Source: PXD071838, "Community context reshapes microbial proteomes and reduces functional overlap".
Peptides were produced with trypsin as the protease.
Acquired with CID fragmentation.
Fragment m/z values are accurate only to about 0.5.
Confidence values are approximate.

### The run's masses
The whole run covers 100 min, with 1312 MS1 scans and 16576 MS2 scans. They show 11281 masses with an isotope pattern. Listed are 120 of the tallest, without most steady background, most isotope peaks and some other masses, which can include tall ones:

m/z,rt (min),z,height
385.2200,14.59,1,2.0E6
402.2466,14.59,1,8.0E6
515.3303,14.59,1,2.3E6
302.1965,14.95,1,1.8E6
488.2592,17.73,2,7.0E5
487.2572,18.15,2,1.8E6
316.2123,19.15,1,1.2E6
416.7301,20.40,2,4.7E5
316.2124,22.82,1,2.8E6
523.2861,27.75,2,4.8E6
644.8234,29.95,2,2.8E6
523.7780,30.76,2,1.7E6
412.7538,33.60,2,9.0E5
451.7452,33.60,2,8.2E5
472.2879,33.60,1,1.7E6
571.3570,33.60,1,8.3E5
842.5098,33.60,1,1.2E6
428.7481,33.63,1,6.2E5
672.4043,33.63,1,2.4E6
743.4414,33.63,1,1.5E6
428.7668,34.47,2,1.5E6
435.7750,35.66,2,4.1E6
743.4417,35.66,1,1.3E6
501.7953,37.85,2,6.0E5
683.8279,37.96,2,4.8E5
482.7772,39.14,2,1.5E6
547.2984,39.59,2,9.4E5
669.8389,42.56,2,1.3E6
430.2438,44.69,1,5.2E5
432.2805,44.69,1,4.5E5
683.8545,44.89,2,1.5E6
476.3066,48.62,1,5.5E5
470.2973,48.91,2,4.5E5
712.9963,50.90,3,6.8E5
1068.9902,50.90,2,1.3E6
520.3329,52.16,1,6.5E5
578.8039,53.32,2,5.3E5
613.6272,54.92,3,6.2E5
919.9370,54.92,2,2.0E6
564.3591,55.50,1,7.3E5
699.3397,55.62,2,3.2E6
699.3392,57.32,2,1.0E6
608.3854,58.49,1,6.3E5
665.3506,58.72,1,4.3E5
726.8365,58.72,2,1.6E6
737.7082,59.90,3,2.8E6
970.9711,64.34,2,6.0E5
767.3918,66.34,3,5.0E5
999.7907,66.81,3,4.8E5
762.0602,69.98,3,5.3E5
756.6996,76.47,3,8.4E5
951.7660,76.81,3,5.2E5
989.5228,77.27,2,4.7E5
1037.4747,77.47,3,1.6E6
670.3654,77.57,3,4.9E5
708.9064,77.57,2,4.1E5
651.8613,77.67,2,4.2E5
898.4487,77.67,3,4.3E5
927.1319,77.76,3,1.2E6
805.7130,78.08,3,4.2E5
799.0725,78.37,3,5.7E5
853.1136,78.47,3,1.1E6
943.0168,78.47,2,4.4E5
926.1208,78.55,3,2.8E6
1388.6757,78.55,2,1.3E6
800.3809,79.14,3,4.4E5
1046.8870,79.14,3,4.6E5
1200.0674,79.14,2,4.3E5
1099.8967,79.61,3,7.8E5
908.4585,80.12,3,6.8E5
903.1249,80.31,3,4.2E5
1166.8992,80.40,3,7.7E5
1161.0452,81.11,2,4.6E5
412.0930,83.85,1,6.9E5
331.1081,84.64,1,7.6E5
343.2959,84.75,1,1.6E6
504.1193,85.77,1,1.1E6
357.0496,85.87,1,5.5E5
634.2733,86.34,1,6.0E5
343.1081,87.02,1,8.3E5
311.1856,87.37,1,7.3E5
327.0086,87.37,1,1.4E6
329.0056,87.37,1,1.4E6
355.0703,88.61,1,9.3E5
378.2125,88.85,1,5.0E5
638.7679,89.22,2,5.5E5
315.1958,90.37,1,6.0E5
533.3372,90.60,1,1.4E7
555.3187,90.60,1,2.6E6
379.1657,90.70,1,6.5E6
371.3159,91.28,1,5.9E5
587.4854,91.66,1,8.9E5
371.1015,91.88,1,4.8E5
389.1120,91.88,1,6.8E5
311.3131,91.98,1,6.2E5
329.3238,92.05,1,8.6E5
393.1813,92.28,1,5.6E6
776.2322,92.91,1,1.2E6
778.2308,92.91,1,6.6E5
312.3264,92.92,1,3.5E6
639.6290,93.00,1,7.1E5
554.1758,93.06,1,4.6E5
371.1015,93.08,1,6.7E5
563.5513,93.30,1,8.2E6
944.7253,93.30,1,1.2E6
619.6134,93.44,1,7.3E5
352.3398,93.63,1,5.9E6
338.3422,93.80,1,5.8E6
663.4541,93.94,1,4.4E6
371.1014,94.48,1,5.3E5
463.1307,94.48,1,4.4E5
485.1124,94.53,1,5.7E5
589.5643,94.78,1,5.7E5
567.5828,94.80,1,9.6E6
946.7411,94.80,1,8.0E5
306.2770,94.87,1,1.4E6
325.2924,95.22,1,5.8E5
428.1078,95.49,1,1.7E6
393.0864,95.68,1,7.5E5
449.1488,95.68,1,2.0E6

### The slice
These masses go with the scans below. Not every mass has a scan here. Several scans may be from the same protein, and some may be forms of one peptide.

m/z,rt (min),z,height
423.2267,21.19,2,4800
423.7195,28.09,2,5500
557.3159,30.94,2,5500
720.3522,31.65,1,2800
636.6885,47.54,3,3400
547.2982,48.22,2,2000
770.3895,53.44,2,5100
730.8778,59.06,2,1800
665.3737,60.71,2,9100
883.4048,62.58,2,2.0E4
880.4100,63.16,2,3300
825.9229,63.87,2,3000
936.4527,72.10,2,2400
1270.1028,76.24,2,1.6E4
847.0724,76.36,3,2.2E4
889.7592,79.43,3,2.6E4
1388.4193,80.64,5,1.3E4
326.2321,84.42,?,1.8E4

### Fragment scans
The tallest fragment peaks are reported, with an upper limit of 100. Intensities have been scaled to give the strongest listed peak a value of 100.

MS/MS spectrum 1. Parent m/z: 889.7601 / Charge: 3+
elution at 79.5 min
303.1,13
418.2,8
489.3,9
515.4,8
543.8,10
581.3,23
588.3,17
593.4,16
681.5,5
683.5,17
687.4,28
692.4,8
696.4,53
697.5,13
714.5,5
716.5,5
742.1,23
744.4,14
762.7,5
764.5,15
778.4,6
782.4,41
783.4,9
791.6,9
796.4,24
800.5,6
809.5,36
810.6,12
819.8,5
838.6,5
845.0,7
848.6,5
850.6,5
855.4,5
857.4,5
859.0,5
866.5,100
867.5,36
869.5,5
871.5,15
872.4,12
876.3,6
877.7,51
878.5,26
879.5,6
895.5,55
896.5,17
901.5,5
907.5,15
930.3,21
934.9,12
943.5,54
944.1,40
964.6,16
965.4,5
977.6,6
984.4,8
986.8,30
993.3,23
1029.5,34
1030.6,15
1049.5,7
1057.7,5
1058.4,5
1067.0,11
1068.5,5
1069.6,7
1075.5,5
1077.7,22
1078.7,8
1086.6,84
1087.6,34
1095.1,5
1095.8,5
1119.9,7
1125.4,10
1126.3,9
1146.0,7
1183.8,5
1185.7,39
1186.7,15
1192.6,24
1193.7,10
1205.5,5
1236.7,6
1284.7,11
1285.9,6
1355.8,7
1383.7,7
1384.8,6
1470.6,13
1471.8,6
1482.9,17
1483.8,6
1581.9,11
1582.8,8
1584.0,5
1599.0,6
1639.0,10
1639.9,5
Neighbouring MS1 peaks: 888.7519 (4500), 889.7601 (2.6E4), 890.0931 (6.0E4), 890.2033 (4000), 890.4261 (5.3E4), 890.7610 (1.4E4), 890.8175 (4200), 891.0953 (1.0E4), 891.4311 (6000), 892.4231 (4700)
Fragment assignments:
866.5 → y7
1086.6 → y9
895.5 → b8
943.5 → y16(2+)
696.4 → y5
782.4 → b7
1185.7 → y10
809.5 → y6
867.5 → y7 13C
1087.6 → y9 13C
1029.5 → y8
986.8 → b18(2+)
581.3 → y4
993.3 → y17(2+)
742.1 → b13(2+)
930.3 → b17(2+)
896.5 → b8 13C
683.5 → b6 or b12-H2O(2+)
1482.9 → b13
964.6 → a9
593.4 → y10(2+)
764.5 → b7-H2O
1186.7 → y10 13C
1030.6 → y8 13C
697.5 → y5 13C
303.1 → y2
810.6 → y6 13C
1284.7 → y11
1581.9 → b14
1067.0 → y18(2+)
543.8 → y9(2+)
1639.0 → b15
1125.4 → b20(2+)
783.4 → b7 13C
791.6 → b14(2+)
692.4 → b12(2+)
1582.8 → b14 13C
418.2 → y3
515.4 → y8(2+)
1383.7 → b12
1285.9 → y11 13C
977.6 → b18-H2O(2+)
1483.8 → b13 13C
1384.8 → b12 13C
1236.7 → b11
1095.1 → y19(2+)
1068.5 → y9-H2O
716.5 → y12(2+)
838.6 → y14(2+)
901.5 → b16(2+)
1639.9 → b15 13C
Peptide matches: {"VDYTGFVIPDEFVVGYGLDYDQR": 0.99}

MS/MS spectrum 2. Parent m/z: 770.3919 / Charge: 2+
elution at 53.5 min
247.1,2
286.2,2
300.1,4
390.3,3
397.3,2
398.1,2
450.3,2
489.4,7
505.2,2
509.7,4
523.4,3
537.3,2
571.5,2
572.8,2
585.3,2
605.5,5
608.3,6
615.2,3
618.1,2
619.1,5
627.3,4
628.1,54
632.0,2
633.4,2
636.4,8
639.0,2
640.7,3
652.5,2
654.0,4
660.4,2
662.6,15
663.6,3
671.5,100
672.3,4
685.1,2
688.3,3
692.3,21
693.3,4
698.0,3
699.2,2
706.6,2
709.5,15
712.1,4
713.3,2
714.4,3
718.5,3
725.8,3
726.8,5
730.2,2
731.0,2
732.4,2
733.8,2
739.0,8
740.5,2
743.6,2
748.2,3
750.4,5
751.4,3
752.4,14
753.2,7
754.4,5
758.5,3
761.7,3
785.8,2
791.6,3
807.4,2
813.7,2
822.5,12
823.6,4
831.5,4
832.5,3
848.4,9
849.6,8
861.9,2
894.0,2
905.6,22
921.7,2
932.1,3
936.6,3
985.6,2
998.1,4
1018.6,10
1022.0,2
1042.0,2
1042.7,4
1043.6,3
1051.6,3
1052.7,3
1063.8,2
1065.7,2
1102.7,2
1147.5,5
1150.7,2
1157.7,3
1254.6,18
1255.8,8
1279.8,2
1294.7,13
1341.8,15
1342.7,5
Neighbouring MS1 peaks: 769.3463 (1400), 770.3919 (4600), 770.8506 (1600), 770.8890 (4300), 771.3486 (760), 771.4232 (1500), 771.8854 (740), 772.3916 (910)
Fragment assignments:
671.5 → y12(2+)
628.1 → y11(2+)
692.3 → y6-NH3
1254.6 → y11
1341.8 → y12
709.5 → y6
662.6 → y12-H2O(2+)
822.5 → y7
1255.8 → y11 13C
489.4 → y4
1342.7 → y12 13C
1042.7 → y9
831.5 → b8
823.6 → y7 13C
693.3 → y6-NH3 13C
1051.6 → b10
718.5 → b7
1157.7 → y10
1043.6 → y9 13C
390.3 → y3
1150.7 → b11
537.3 → b6-H2O
286.2 → b3
652.5 → y5
1279.8 → b12
Peptide matches: {"VVSPDGYIGYVENK": 0.90}

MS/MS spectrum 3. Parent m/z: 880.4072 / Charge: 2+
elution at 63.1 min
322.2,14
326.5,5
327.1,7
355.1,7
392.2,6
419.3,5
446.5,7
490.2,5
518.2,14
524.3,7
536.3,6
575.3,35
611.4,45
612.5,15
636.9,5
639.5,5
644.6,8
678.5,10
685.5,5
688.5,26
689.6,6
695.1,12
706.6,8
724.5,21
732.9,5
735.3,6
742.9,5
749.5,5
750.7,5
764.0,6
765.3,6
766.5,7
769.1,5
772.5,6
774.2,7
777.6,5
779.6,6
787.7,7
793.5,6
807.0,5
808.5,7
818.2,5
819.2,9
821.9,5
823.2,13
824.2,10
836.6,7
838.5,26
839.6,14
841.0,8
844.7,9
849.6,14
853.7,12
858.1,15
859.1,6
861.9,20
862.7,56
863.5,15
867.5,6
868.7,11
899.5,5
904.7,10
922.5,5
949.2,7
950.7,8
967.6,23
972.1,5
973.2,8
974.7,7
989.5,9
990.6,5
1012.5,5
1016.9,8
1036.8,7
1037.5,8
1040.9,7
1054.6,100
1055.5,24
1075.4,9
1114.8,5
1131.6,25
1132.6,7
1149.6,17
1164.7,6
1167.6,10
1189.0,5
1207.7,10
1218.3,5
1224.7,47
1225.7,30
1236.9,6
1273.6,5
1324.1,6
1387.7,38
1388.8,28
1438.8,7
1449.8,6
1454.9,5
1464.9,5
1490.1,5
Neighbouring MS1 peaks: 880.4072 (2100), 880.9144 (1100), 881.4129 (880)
Fragment assignments:
1054.6 → y9
1224.7 → y11
611.4 → y5
1387.7 → y12
575.3 → b6-H2O
1225.7 → y11 13C
1388.8 → y12 13C
838.5 → y7
688.5 → b7-H2O
1131.6 → b11-H2O
1055.5 → y9 13C
967.6 → y8
724.5 → y6
1149.6 → b11
612.5 → y5 13C
518.2 → b5-H2O
839.6 → y7 13C
322.2 → y2
1167.6 → y10
1207.7 → y11-NH3
678.5 → a7
1037.5 → y9-NH3
524.3 → y4
1438.8 → b14
772.5 → y14(2+)
689.6 → b7-H2O 13C
793.5 → b8
536.3 → b5
419.3 → y3-H2O
922.5 → b9
Peptide matches: {"ESGVYGLSENISSDFR": 0.99}

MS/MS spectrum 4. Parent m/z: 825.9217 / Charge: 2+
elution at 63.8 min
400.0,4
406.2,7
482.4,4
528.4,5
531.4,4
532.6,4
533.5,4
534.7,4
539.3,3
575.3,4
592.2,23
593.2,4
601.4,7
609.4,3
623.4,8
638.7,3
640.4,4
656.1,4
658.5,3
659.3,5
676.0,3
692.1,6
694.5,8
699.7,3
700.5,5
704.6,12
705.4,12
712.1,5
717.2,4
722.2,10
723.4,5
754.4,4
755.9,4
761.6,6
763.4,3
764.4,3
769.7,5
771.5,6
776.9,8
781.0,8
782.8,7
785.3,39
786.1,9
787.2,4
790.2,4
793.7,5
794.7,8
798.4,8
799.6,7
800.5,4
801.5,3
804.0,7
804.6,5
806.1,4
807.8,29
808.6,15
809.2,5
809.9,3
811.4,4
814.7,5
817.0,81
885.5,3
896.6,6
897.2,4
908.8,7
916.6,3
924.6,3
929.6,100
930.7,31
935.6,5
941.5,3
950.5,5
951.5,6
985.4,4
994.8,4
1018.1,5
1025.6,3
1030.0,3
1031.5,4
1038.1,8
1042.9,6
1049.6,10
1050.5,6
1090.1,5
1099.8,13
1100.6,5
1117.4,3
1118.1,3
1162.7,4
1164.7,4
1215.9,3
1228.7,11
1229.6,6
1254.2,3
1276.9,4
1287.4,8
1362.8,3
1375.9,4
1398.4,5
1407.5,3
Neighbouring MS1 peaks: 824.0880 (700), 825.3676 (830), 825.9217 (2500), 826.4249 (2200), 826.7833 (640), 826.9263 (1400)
Fragment assignments:
929.6 → y9
817.0 → p-H2O(2+)
930.7 → y9 13C
592.2 → b5-NH3
1099.8 → y11
704.6 → b6-H2O
1228.7 → y12
722.2 → b6
694.5 → a6
406.2 → b3-NH3
1229.6 → y12 13C
723.4 → b6 13C
1375.9 → y13
593.2 → b5-NH3 13C
531.4 → y5
1025.6 → y10-NH3
609.4 → b5
1362.8 → b12
Peptide matches: {"QFM[Oxidation]EGLPTSLIEAAK": 0.75}

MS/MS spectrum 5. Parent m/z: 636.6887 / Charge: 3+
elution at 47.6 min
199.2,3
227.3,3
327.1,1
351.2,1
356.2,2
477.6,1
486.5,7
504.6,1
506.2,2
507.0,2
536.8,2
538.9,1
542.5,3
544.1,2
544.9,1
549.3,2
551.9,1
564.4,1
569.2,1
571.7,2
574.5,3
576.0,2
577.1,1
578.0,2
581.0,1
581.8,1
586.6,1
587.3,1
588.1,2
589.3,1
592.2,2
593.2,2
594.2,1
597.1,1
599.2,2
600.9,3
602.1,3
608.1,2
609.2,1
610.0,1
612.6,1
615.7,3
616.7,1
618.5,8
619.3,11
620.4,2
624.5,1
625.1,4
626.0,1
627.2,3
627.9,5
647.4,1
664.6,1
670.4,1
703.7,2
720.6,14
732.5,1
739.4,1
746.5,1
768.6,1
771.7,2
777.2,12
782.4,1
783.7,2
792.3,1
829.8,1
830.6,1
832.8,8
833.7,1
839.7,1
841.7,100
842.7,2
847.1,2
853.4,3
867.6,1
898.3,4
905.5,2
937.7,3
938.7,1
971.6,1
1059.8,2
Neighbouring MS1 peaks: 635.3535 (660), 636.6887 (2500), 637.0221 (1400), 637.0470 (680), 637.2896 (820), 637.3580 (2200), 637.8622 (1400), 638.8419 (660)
Fragment assignments:
841.7 → y14(2+)
720.6 → y12(2+)
777.2 → y13(2+)
486.5 → y8(2+)
898.3 → y15(2+)
227.3 → b2
937.7 → b8
199.2 → a2
356.2 → b3
599.2 → y15(3+)
938.7 → b8 13C
Peptide matches: {"IIEINRPTPQTLEVER": 0.99}

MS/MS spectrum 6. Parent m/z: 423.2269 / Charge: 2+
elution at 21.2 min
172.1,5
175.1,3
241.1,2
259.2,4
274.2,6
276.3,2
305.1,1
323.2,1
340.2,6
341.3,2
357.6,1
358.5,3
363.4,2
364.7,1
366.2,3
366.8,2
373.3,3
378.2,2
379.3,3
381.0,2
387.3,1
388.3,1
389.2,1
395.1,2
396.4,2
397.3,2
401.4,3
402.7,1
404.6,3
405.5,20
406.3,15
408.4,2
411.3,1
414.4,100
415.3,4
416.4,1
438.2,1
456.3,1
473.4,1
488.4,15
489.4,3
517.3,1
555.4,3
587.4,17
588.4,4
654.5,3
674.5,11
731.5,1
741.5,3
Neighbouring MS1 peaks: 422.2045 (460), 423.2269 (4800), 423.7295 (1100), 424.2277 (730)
Fragment assignments:
414.4 → p-H2O(2+)
587.4 → y5
488.4 → y4
674.5 → y6
274.2 → y2
340.2 → b4-H2O
172.1 → b2
588.4 → y5 13C
259.2 → b3
555.4 → b6-NH3
366.2 → y7(2+)
175.1 → y1
373.3 → y3
654.5 → b7-NH3
489.4 → y4 13C
Peptide matches: {"NGSVDVVR": 0.99}

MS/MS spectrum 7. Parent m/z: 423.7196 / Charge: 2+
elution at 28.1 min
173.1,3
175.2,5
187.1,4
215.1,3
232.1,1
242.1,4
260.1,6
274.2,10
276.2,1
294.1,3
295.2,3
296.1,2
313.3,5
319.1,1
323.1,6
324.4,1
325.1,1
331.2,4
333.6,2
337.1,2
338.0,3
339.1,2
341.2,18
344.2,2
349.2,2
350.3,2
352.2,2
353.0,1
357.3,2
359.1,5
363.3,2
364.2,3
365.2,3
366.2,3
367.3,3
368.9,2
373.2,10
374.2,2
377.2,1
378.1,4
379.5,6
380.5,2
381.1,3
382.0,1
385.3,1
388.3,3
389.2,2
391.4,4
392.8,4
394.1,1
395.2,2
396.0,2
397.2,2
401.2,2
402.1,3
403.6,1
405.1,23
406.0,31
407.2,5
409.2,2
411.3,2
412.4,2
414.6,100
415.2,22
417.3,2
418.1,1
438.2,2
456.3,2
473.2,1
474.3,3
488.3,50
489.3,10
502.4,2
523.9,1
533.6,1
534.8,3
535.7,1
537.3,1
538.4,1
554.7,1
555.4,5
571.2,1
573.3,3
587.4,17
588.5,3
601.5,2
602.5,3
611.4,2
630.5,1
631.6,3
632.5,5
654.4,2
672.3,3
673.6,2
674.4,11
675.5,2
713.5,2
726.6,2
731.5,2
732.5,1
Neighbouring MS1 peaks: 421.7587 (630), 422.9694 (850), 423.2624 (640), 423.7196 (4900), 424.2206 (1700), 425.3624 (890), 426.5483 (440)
Against scan 6, this peptide measures about 0.99 Da heavier. Shared peaks include that scan's y1, y2, y3, y4, y5 and y6.
Fragment assignments:
414.6 → p-H2O(2+)
488.3 → y4
341.2 → b4-H2O
587.4 → y5
674.4 → y6
373.2 → y3
274.2 → y2
489.3 → y4 13C
260.1 → b3
359.1 → b4
175.2 → y1
242.1 → b3-H2O
672.3 → b7
588.5 → y5 13C
573.3 → b6
173.1 → b2
654.4 → b7-H2O
675.5 → y6 13C
374.2 → y3 13C
Peptide matches: {"N[Deamidated]GSVDVVR": 0.99}

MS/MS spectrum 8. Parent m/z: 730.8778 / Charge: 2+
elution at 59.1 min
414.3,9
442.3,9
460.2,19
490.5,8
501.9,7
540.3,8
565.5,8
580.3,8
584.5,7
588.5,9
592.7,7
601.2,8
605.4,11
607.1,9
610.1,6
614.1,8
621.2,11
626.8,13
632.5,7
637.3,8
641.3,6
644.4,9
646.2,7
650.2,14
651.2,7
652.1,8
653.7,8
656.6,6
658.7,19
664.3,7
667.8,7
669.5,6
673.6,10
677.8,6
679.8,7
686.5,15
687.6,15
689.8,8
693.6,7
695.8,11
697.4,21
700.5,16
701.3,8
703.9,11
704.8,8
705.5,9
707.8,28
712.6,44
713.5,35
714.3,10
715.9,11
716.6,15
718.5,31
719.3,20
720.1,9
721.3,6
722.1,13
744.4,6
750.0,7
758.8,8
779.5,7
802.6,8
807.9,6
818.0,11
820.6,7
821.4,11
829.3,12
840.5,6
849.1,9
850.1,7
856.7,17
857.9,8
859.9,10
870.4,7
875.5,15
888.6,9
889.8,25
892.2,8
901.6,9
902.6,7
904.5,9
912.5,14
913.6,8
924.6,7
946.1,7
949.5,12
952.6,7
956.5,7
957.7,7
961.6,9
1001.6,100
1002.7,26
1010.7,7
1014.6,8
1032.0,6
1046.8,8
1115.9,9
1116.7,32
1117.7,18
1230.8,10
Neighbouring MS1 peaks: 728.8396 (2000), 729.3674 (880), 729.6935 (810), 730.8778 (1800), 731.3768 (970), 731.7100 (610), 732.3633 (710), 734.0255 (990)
Fragment assignments:
1001.6 → y9
1116.7 → y10
718.5 → y6
1002.7 → y9 13C
460.2 → b5
1117.7 → y10 13C
687.6 → y13(2+)
722.1 → p-H2O(2+)
605.4 → y5
442.3 → b5-H2O
644.4 → b7
904.5 → y8
490.5 → y4
Peptide matches: {"SGSIDPSVIDTLEK": 0.99}

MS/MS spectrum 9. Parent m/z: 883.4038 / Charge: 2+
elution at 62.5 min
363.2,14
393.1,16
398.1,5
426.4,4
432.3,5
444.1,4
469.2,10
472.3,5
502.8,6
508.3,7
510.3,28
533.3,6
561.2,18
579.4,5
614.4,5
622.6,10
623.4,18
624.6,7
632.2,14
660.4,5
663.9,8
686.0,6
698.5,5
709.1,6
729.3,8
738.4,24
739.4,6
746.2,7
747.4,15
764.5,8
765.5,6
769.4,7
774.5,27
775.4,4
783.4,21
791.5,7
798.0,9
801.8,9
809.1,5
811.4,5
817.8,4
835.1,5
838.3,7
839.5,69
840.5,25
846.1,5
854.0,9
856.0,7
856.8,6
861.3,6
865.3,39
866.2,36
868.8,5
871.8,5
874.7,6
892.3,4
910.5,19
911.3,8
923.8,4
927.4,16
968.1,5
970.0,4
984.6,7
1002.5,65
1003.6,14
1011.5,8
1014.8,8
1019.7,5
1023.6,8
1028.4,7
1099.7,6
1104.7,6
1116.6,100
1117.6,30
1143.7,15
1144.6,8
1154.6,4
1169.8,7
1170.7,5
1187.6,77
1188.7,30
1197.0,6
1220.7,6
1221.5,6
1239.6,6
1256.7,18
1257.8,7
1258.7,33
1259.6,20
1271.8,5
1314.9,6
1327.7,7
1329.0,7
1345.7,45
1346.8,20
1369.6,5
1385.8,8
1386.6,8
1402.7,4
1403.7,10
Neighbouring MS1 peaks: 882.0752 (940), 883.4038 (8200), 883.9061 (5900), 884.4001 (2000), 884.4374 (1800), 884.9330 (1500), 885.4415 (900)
Fragment assignments:
1116.6 → y9
1187.6 → y10
839.5 → y7
1002.5 → y8
1345.7 → y12
1258.7 → y11
1188.7 → y10 13C
1117.6 → y9 13C
510.3 → y4
774.5 → y14-H2O(2+)
840.5 → y7 13C
738.4 → y6
783.4 → y14(2+)
1346.8 → y12 13C
1259.6 → y11 13C
910.5 → b9-NH3
561.2 → b6-H2O
623.4 → y5
393.1 → a4
927.4 → b9
747.4 → b8-NH3
1003.6 → y8 13C
632.2 → b7-H2O
363.2 → y3
1403.7 → b13
1386.6 → b13-NH3
764.5 → b8
1011.5 → b10-NH3
911.3 → b9-NH3 13C
508.3 → b5
1327.7 → y12-H2O
1028.4 → b10
1239.6 → b12-NH3
739.4 → y6 13C
579.4 → b6
Peptide matches: {"AEGYSAANYTDLFTSR": 0.99}

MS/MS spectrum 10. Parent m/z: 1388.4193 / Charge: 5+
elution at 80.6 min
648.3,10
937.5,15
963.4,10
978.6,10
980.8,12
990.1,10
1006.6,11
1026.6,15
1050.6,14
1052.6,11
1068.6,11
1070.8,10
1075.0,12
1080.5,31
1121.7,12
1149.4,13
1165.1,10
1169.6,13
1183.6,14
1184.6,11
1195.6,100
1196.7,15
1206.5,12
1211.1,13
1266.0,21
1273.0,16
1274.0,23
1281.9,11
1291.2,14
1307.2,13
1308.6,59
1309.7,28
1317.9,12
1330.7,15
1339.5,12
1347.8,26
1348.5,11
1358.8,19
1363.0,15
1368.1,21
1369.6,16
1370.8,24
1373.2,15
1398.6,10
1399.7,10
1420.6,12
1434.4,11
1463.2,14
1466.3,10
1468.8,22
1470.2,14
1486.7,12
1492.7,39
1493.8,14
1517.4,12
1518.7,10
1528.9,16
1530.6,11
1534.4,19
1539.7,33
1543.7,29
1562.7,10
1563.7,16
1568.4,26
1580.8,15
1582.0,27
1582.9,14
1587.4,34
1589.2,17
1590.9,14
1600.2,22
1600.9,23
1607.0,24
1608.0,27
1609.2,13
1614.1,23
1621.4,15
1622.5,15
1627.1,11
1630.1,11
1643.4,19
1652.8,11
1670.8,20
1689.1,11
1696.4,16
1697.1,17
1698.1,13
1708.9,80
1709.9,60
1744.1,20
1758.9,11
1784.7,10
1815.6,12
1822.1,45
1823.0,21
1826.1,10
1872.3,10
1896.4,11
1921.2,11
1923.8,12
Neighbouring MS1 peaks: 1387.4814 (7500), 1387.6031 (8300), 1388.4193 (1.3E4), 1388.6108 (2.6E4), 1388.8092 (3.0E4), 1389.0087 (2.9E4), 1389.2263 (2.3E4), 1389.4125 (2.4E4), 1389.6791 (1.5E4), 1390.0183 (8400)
Fragment assignments: no ion series assigned
Peptide matches: no reliable match

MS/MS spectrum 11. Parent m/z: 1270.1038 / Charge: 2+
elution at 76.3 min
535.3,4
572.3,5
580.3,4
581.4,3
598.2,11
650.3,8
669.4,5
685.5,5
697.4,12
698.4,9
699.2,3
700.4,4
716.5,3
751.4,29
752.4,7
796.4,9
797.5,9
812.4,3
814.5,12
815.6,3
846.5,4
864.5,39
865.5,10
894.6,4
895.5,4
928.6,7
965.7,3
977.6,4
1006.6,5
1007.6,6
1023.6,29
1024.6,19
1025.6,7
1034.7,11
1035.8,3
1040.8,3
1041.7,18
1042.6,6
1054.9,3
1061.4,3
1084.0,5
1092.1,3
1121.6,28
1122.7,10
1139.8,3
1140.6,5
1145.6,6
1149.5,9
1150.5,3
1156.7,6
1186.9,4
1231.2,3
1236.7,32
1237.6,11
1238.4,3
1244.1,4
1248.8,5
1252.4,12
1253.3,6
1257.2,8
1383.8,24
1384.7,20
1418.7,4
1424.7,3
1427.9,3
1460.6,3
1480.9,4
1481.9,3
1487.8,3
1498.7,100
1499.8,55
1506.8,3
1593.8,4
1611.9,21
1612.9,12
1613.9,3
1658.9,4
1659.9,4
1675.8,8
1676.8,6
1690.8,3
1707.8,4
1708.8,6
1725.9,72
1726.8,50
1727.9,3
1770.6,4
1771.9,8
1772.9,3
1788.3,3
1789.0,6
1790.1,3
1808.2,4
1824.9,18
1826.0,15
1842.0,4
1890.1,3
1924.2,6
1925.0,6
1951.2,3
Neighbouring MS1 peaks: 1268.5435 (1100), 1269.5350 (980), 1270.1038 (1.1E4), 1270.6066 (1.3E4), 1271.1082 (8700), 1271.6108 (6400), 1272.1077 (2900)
Fragment assignments:
1498.7 → y14
1725.9 → y16
1499.8 → y14 13C
1726.8 → y16 13C
864.5 → y8
1236.7 → y12
1023.6 → b10-H2O
751.4 → y7
1121.6 → y11
1383.8 → y13
1611.9 → y15
1384.7 → y13 13C
1041.7 → b10
1824.9 → y17
1826.0 → y17 13C
697.4 → b7-H2O
1612.9 → y15 13C
814.5 → b8
1237.6 → y12 13C
598.2 → b6-H2O
1034.7 → y10
865.5 → y8 13C
1122.7 → y11 13C
1149.5 → y22(2+)
797.5 → b8-NH3
796.4 → b8-H2O
650.3 → y6
1675.8 → b16
1771.9 → b17-NH3
928.6 → b9
752.4 → y7 13C
1789.0 → b17
1042.6 → b10 13C
1925.0 → y18 13C
1708.8 → y16-NH3
1156.7 → b11
1676.8 → b16 13C
1924.2 → y18
535.3 → y5
1658.9 → b16-NH3
1707.8 → y16-H2O
977.6 → y9
1659.9 → b16-NH3 13C
846.5 → y8-H2O
1418.7 → b13
1593.8 → y15-H2O
1035.8 → y10 13C
1790.1 → b17 13C
1092.1 → y21(2+)
1772.9 → b17-NH3 13C
1890.1 → b18
815.6 → b8 13C
1487.8 → b14-H2O
Peptide matches: {"EINSGDVVNIDFDSGIITDETTGK": 0.99}

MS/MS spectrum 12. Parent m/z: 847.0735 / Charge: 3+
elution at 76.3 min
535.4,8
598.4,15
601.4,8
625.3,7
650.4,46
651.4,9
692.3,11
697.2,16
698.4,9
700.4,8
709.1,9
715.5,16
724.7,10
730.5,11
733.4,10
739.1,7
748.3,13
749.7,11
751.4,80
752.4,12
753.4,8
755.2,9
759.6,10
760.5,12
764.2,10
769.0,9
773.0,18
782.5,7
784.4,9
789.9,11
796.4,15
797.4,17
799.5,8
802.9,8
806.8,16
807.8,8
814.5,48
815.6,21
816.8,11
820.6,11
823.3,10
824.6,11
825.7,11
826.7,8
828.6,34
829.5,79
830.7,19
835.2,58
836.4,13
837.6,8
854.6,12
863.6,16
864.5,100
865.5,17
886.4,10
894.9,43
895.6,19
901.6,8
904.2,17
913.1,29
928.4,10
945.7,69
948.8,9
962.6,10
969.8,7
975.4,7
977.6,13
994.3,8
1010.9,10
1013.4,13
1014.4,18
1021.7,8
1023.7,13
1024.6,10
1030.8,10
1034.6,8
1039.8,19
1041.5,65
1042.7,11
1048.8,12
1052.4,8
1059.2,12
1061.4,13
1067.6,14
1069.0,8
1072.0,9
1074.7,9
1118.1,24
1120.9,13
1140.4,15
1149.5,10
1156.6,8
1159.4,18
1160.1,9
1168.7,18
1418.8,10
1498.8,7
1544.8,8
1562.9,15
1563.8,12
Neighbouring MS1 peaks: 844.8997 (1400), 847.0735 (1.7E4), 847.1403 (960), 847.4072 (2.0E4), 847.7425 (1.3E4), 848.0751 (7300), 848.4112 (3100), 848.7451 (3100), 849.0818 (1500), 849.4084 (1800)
The same neutral mass as scan 11, at another charge and at about the same time. Recurring here: scan 11's b13, y5, y6, y7, y8, y9, y10 and y14.
Fragment assignments:
864.5 → y8
751.4 → y7
829.5 → b16-H2O(2+)
945.7 → b18(2+)
1041.5 → b10
814.5 → b8
650.4 → y6
894.9 → b17(2+)
913.1 → y17(2+)
1118.1 → b21(2+)
815.6 → b8 13C
1168.7 → b22(2+)
865.5 → y8 13C
797.4 → b8-NH3 or y15-H2O(2+)
715.5 → b7
863.6 → y16(2+)
598.4 → b6-H2O
796.4 → b8-H2O
1067.6 → b20(2+)
977.6 → y9
1048.8 → y20(2+)
752.4 → y7 13C
1042.7 → b10 13C
928.4 → b9
1418.8 → b13
733.4 → y7-H2O
962.6 → y18(2+)
651.4 → y6 13C
1156.6 → b11
535.4 → y5
1034.6 → y10
1544.8 → b15-H2O
1498.8 → y14
Peptide matches: {"EINSGDVVNIDFDSGIITDETTGK": 0.99}

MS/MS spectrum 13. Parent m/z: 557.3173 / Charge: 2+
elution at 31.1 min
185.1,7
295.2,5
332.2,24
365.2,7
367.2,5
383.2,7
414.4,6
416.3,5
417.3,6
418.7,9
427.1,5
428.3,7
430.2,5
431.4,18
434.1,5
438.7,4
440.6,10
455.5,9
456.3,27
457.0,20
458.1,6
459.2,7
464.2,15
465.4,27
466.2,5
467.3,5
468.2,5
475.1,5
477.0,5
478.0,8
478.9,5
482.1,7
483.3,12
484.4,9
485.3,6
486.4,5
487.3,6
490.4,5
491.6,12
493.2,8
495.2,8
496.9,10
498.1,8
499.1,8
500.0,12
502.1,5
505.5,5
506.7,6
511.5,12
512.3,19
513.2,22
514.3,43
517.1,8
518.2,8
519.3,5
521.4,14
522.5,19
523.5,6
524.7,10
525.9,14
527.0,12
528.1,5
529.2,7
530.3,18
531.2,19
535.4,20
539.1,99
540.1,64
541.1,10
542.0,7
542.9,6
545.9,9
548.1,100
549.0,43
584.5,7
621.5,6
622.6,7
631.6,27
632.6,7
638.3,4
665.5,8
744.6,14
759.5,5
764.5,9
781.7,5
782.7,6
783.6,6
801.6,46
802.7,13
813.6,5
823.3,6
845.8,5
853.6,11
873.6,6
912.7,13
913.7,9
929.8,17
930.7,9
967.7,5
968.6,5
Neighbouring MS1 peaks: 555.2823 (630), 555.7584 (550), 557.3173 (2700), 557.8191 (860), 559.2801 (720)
Fragment assignments:
548.1 → p-H2O(2+)
801.6 → y8
631.6 → y6
465.4 → b5-H2O or y9(2+)
332.2 → y3
431.4 → y4
530.3 → y5
929.8 → y9
744.6 → y7
802.7 → y8 13C
483.3 → b5
764.5 → b8-H2O
930.7 → y9 13C
665.5 → b7-H2O
632.6 → y6 13C
185.1 → b2
584.5 → b6
783.6 → y8-H2O
782.7 → b8
414.4 → y4-NH3
967.7 → b10
Peptide matches: {"SPQGLTVVGQK": 0.98}

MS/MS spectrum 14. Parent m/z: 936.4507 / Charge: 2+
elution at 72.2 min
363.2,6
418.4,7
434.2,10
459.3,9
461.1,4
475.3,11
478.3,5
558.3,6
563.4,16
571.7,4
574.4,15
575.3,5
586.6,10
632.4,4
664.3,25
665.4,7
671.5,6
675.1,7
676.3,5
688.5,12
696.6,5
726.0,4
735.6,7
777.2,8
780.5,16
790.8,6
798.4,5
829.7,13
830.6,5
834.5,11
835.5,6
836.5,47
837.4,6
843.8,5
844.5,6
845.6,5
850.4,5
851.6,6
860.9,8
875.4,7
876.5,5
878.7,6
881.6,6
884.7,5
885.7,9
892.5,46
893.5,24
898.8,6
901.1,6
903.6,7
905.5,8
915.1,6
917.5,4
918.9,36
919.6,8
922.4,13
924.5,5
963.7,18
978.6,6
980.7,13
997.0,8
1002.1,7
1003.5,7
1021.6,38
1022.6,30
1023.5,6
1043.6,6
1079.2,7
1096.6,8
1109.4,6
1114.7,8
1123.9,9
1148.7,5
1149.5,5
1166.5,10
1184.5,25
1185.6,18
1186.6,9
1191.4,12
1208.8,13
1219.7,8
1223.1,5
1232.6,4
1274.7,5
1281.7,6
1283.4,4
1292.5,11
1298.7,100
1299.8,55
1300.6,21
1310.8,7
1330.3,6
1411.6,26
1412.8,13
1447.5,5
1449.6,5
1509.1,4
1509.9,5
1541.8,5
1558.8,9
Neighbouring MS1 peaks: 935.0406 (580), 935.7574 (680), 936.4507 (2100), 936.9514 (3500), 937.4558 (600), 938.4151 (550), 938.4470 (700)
Fragment assignments:
1298.7 → y11
1299.8 → y11 13C
892.5 → y8
1021.6 → y9
1022.6 → y9 13C
1411.6 → y12
1184.5 → y10
664.3 → y6
893.5 → y8 13C
1185.6 → y10 13C
563.4 → y5
574.4 → b5
829.7 → y14(2+)
980.7 → b8
1412.8 → y12 13C
688.5 → b6
834.5 → b7-NH3
434.2 → y4
1558.8 → y13
1003.5 → y9-H2O
665.4 → y6 13C
875.4 → y8-NH3
835.5 → b7-NH3 13C
363.2 → y3
851.6 → b7
671.5 → b6-NH3
1541.8 → y13-NH3
575.3 → b5 13C
1509.9 → b13
Peptide matches: {"VDVFINYEDLTEADTK": 0.99}

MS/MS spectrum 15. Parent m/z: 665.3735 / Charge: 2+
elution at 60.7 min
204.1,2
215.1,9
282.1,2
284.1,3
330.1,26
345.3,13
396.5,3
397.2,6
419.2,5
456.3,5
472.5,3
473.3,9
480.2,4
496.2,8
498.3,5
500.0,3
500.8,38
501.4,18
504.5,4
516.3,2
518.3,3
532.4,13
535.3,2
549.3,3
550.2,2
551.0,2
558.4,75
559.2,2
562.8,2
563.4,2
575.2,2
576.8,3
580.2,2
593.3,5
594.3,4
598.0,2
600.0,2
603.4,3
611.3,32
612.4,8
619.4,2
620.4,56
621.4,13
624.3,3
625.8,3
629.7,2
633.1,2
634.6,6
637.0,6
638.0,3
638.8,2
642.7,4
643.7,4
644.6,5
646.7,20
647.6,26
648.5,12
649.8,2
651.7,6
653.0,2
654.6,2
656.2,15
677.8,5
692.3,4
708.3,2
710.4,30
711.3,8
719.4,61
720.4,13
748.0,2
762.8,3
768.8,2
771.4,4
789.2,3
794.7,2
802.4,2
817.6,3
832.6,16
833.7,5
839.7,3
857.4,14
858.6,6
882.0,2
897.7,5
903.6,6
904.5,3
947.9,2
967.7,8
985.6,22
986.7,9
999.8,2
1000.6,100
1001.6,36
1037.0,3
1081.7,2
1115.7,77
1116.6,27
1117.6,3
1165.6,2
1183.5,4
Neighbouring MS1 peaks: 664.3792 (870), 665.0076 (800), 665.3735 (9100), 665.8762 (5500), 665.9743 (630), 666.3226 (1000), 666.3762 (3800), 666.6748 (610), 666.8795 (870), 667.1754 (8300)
Fragment assignments:
1000.6 → y9
1115.7 → y10
558.4 → y10(2+)
719.4 → y6
620.4 → y5
500.8 → y9(2+)
1001.6 → y9 13C
611.3 → b6
710.4 → b7
1116.6 → y10 13C
330.1 → b3
985.6 → b9
832.6 → y7
656.2 → p-H2O(2+)
857.4 → b8
345.3 → y3
621.4 → y5 13C
720.4 → y6 13C
473.3 → y4
215.1 → b2
986.7 → b9 13C
711.3 → b7 13C
612.4 → b6 13C
858.6 → b8 13C
593.3 → b6-H2O
833.7 → y7 13C
498.3 → b5
456.3 → y4-NH3
692.3 → b7-H2O
480.2 → b5-H2O
603.4 → y5-NH3
Peptide matches: {"TLDPALVFQPTK": 0.99}

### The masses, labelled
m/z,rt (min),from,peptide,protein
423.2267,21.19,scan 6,NGSVDVVR,NHL repeat-containing protein (A0A1M6F7A3)
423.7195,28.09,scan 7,N[Deamidated]GSVDVVR,NHL repeat-containing protein (A0A1M6F7A3)
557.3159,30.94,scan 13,SPQGLTVVGQK,NHL repeat-containing protein (A0A1M6F7A3)
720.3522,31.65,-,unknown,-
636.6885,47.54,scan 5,IIEINRPTPQTLEVER,NHL repeat-containing protein (A0A1M6F7A3)
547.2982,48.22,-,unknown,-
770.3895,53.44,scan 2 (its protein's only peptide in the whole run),VVSPDGYIGYVENK,Spore germination protein YaaH (A0A1M5XXX9) (rests on one peptide)
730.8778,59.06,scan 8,SGSIDPSVIDTLEK,ackA
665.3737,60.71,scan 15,TLDPALVFQPTK,NHL repeat-containing protein (A0A1M6F7A3)
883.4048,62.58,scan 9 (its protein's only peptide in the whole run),AEGYSAANYTDLFTSR,Iron(III) transport system permease protein (A0A1M6D9Z7) (rests on one peptide)
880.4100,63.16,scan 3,ESGVYGLSENISSDFR,ackA
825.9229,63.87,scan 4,QFM[Oxidation]EGLPTSLIEAAK (uncertain),"ABC-type glycerol-3-phosphate transport system, permease component (A0A1M6F784), if the peptide is right"
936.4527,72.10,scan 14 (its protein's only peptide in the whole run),VDVFINYEDLTEADTK,TIGR00255 family protein (A0A1M5X399) (rests on one peptide)
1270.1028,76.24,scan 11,EINSGDVVNIDFDSGIITDETTGK,leuD
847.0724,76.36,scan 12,EINSGDVVNIDFDSGIITDETTGK,leuD
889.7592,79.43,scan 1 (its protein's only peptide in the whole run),VDYTGFVIPDEFVVGYGLDYDQR,Hypoxanthine phosphoribosyltransferase (A0A1M5ZYV4) (rests on one peptide)
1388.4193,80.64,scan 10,unknown,-
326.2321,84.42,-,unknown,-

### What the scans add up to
- Scans 3 and 8: 2 peptides of Acetate kinase (ackA, A0A1M5T9Y3, Butyrivibrio fibrisolvens). These scans cover residues 240-253 and 269-284 of its 396 residues.
- Scans 5, 6, 7, 13 and 15: 4 peptides of NHL repeat-containing protein (SAMN02745229_03861, A0A1M6F7A3, Butyrivibrio fibrisolvens). These scans cover residues 69-79, 90-105, 162-173 and 265-272 of its 505 residues.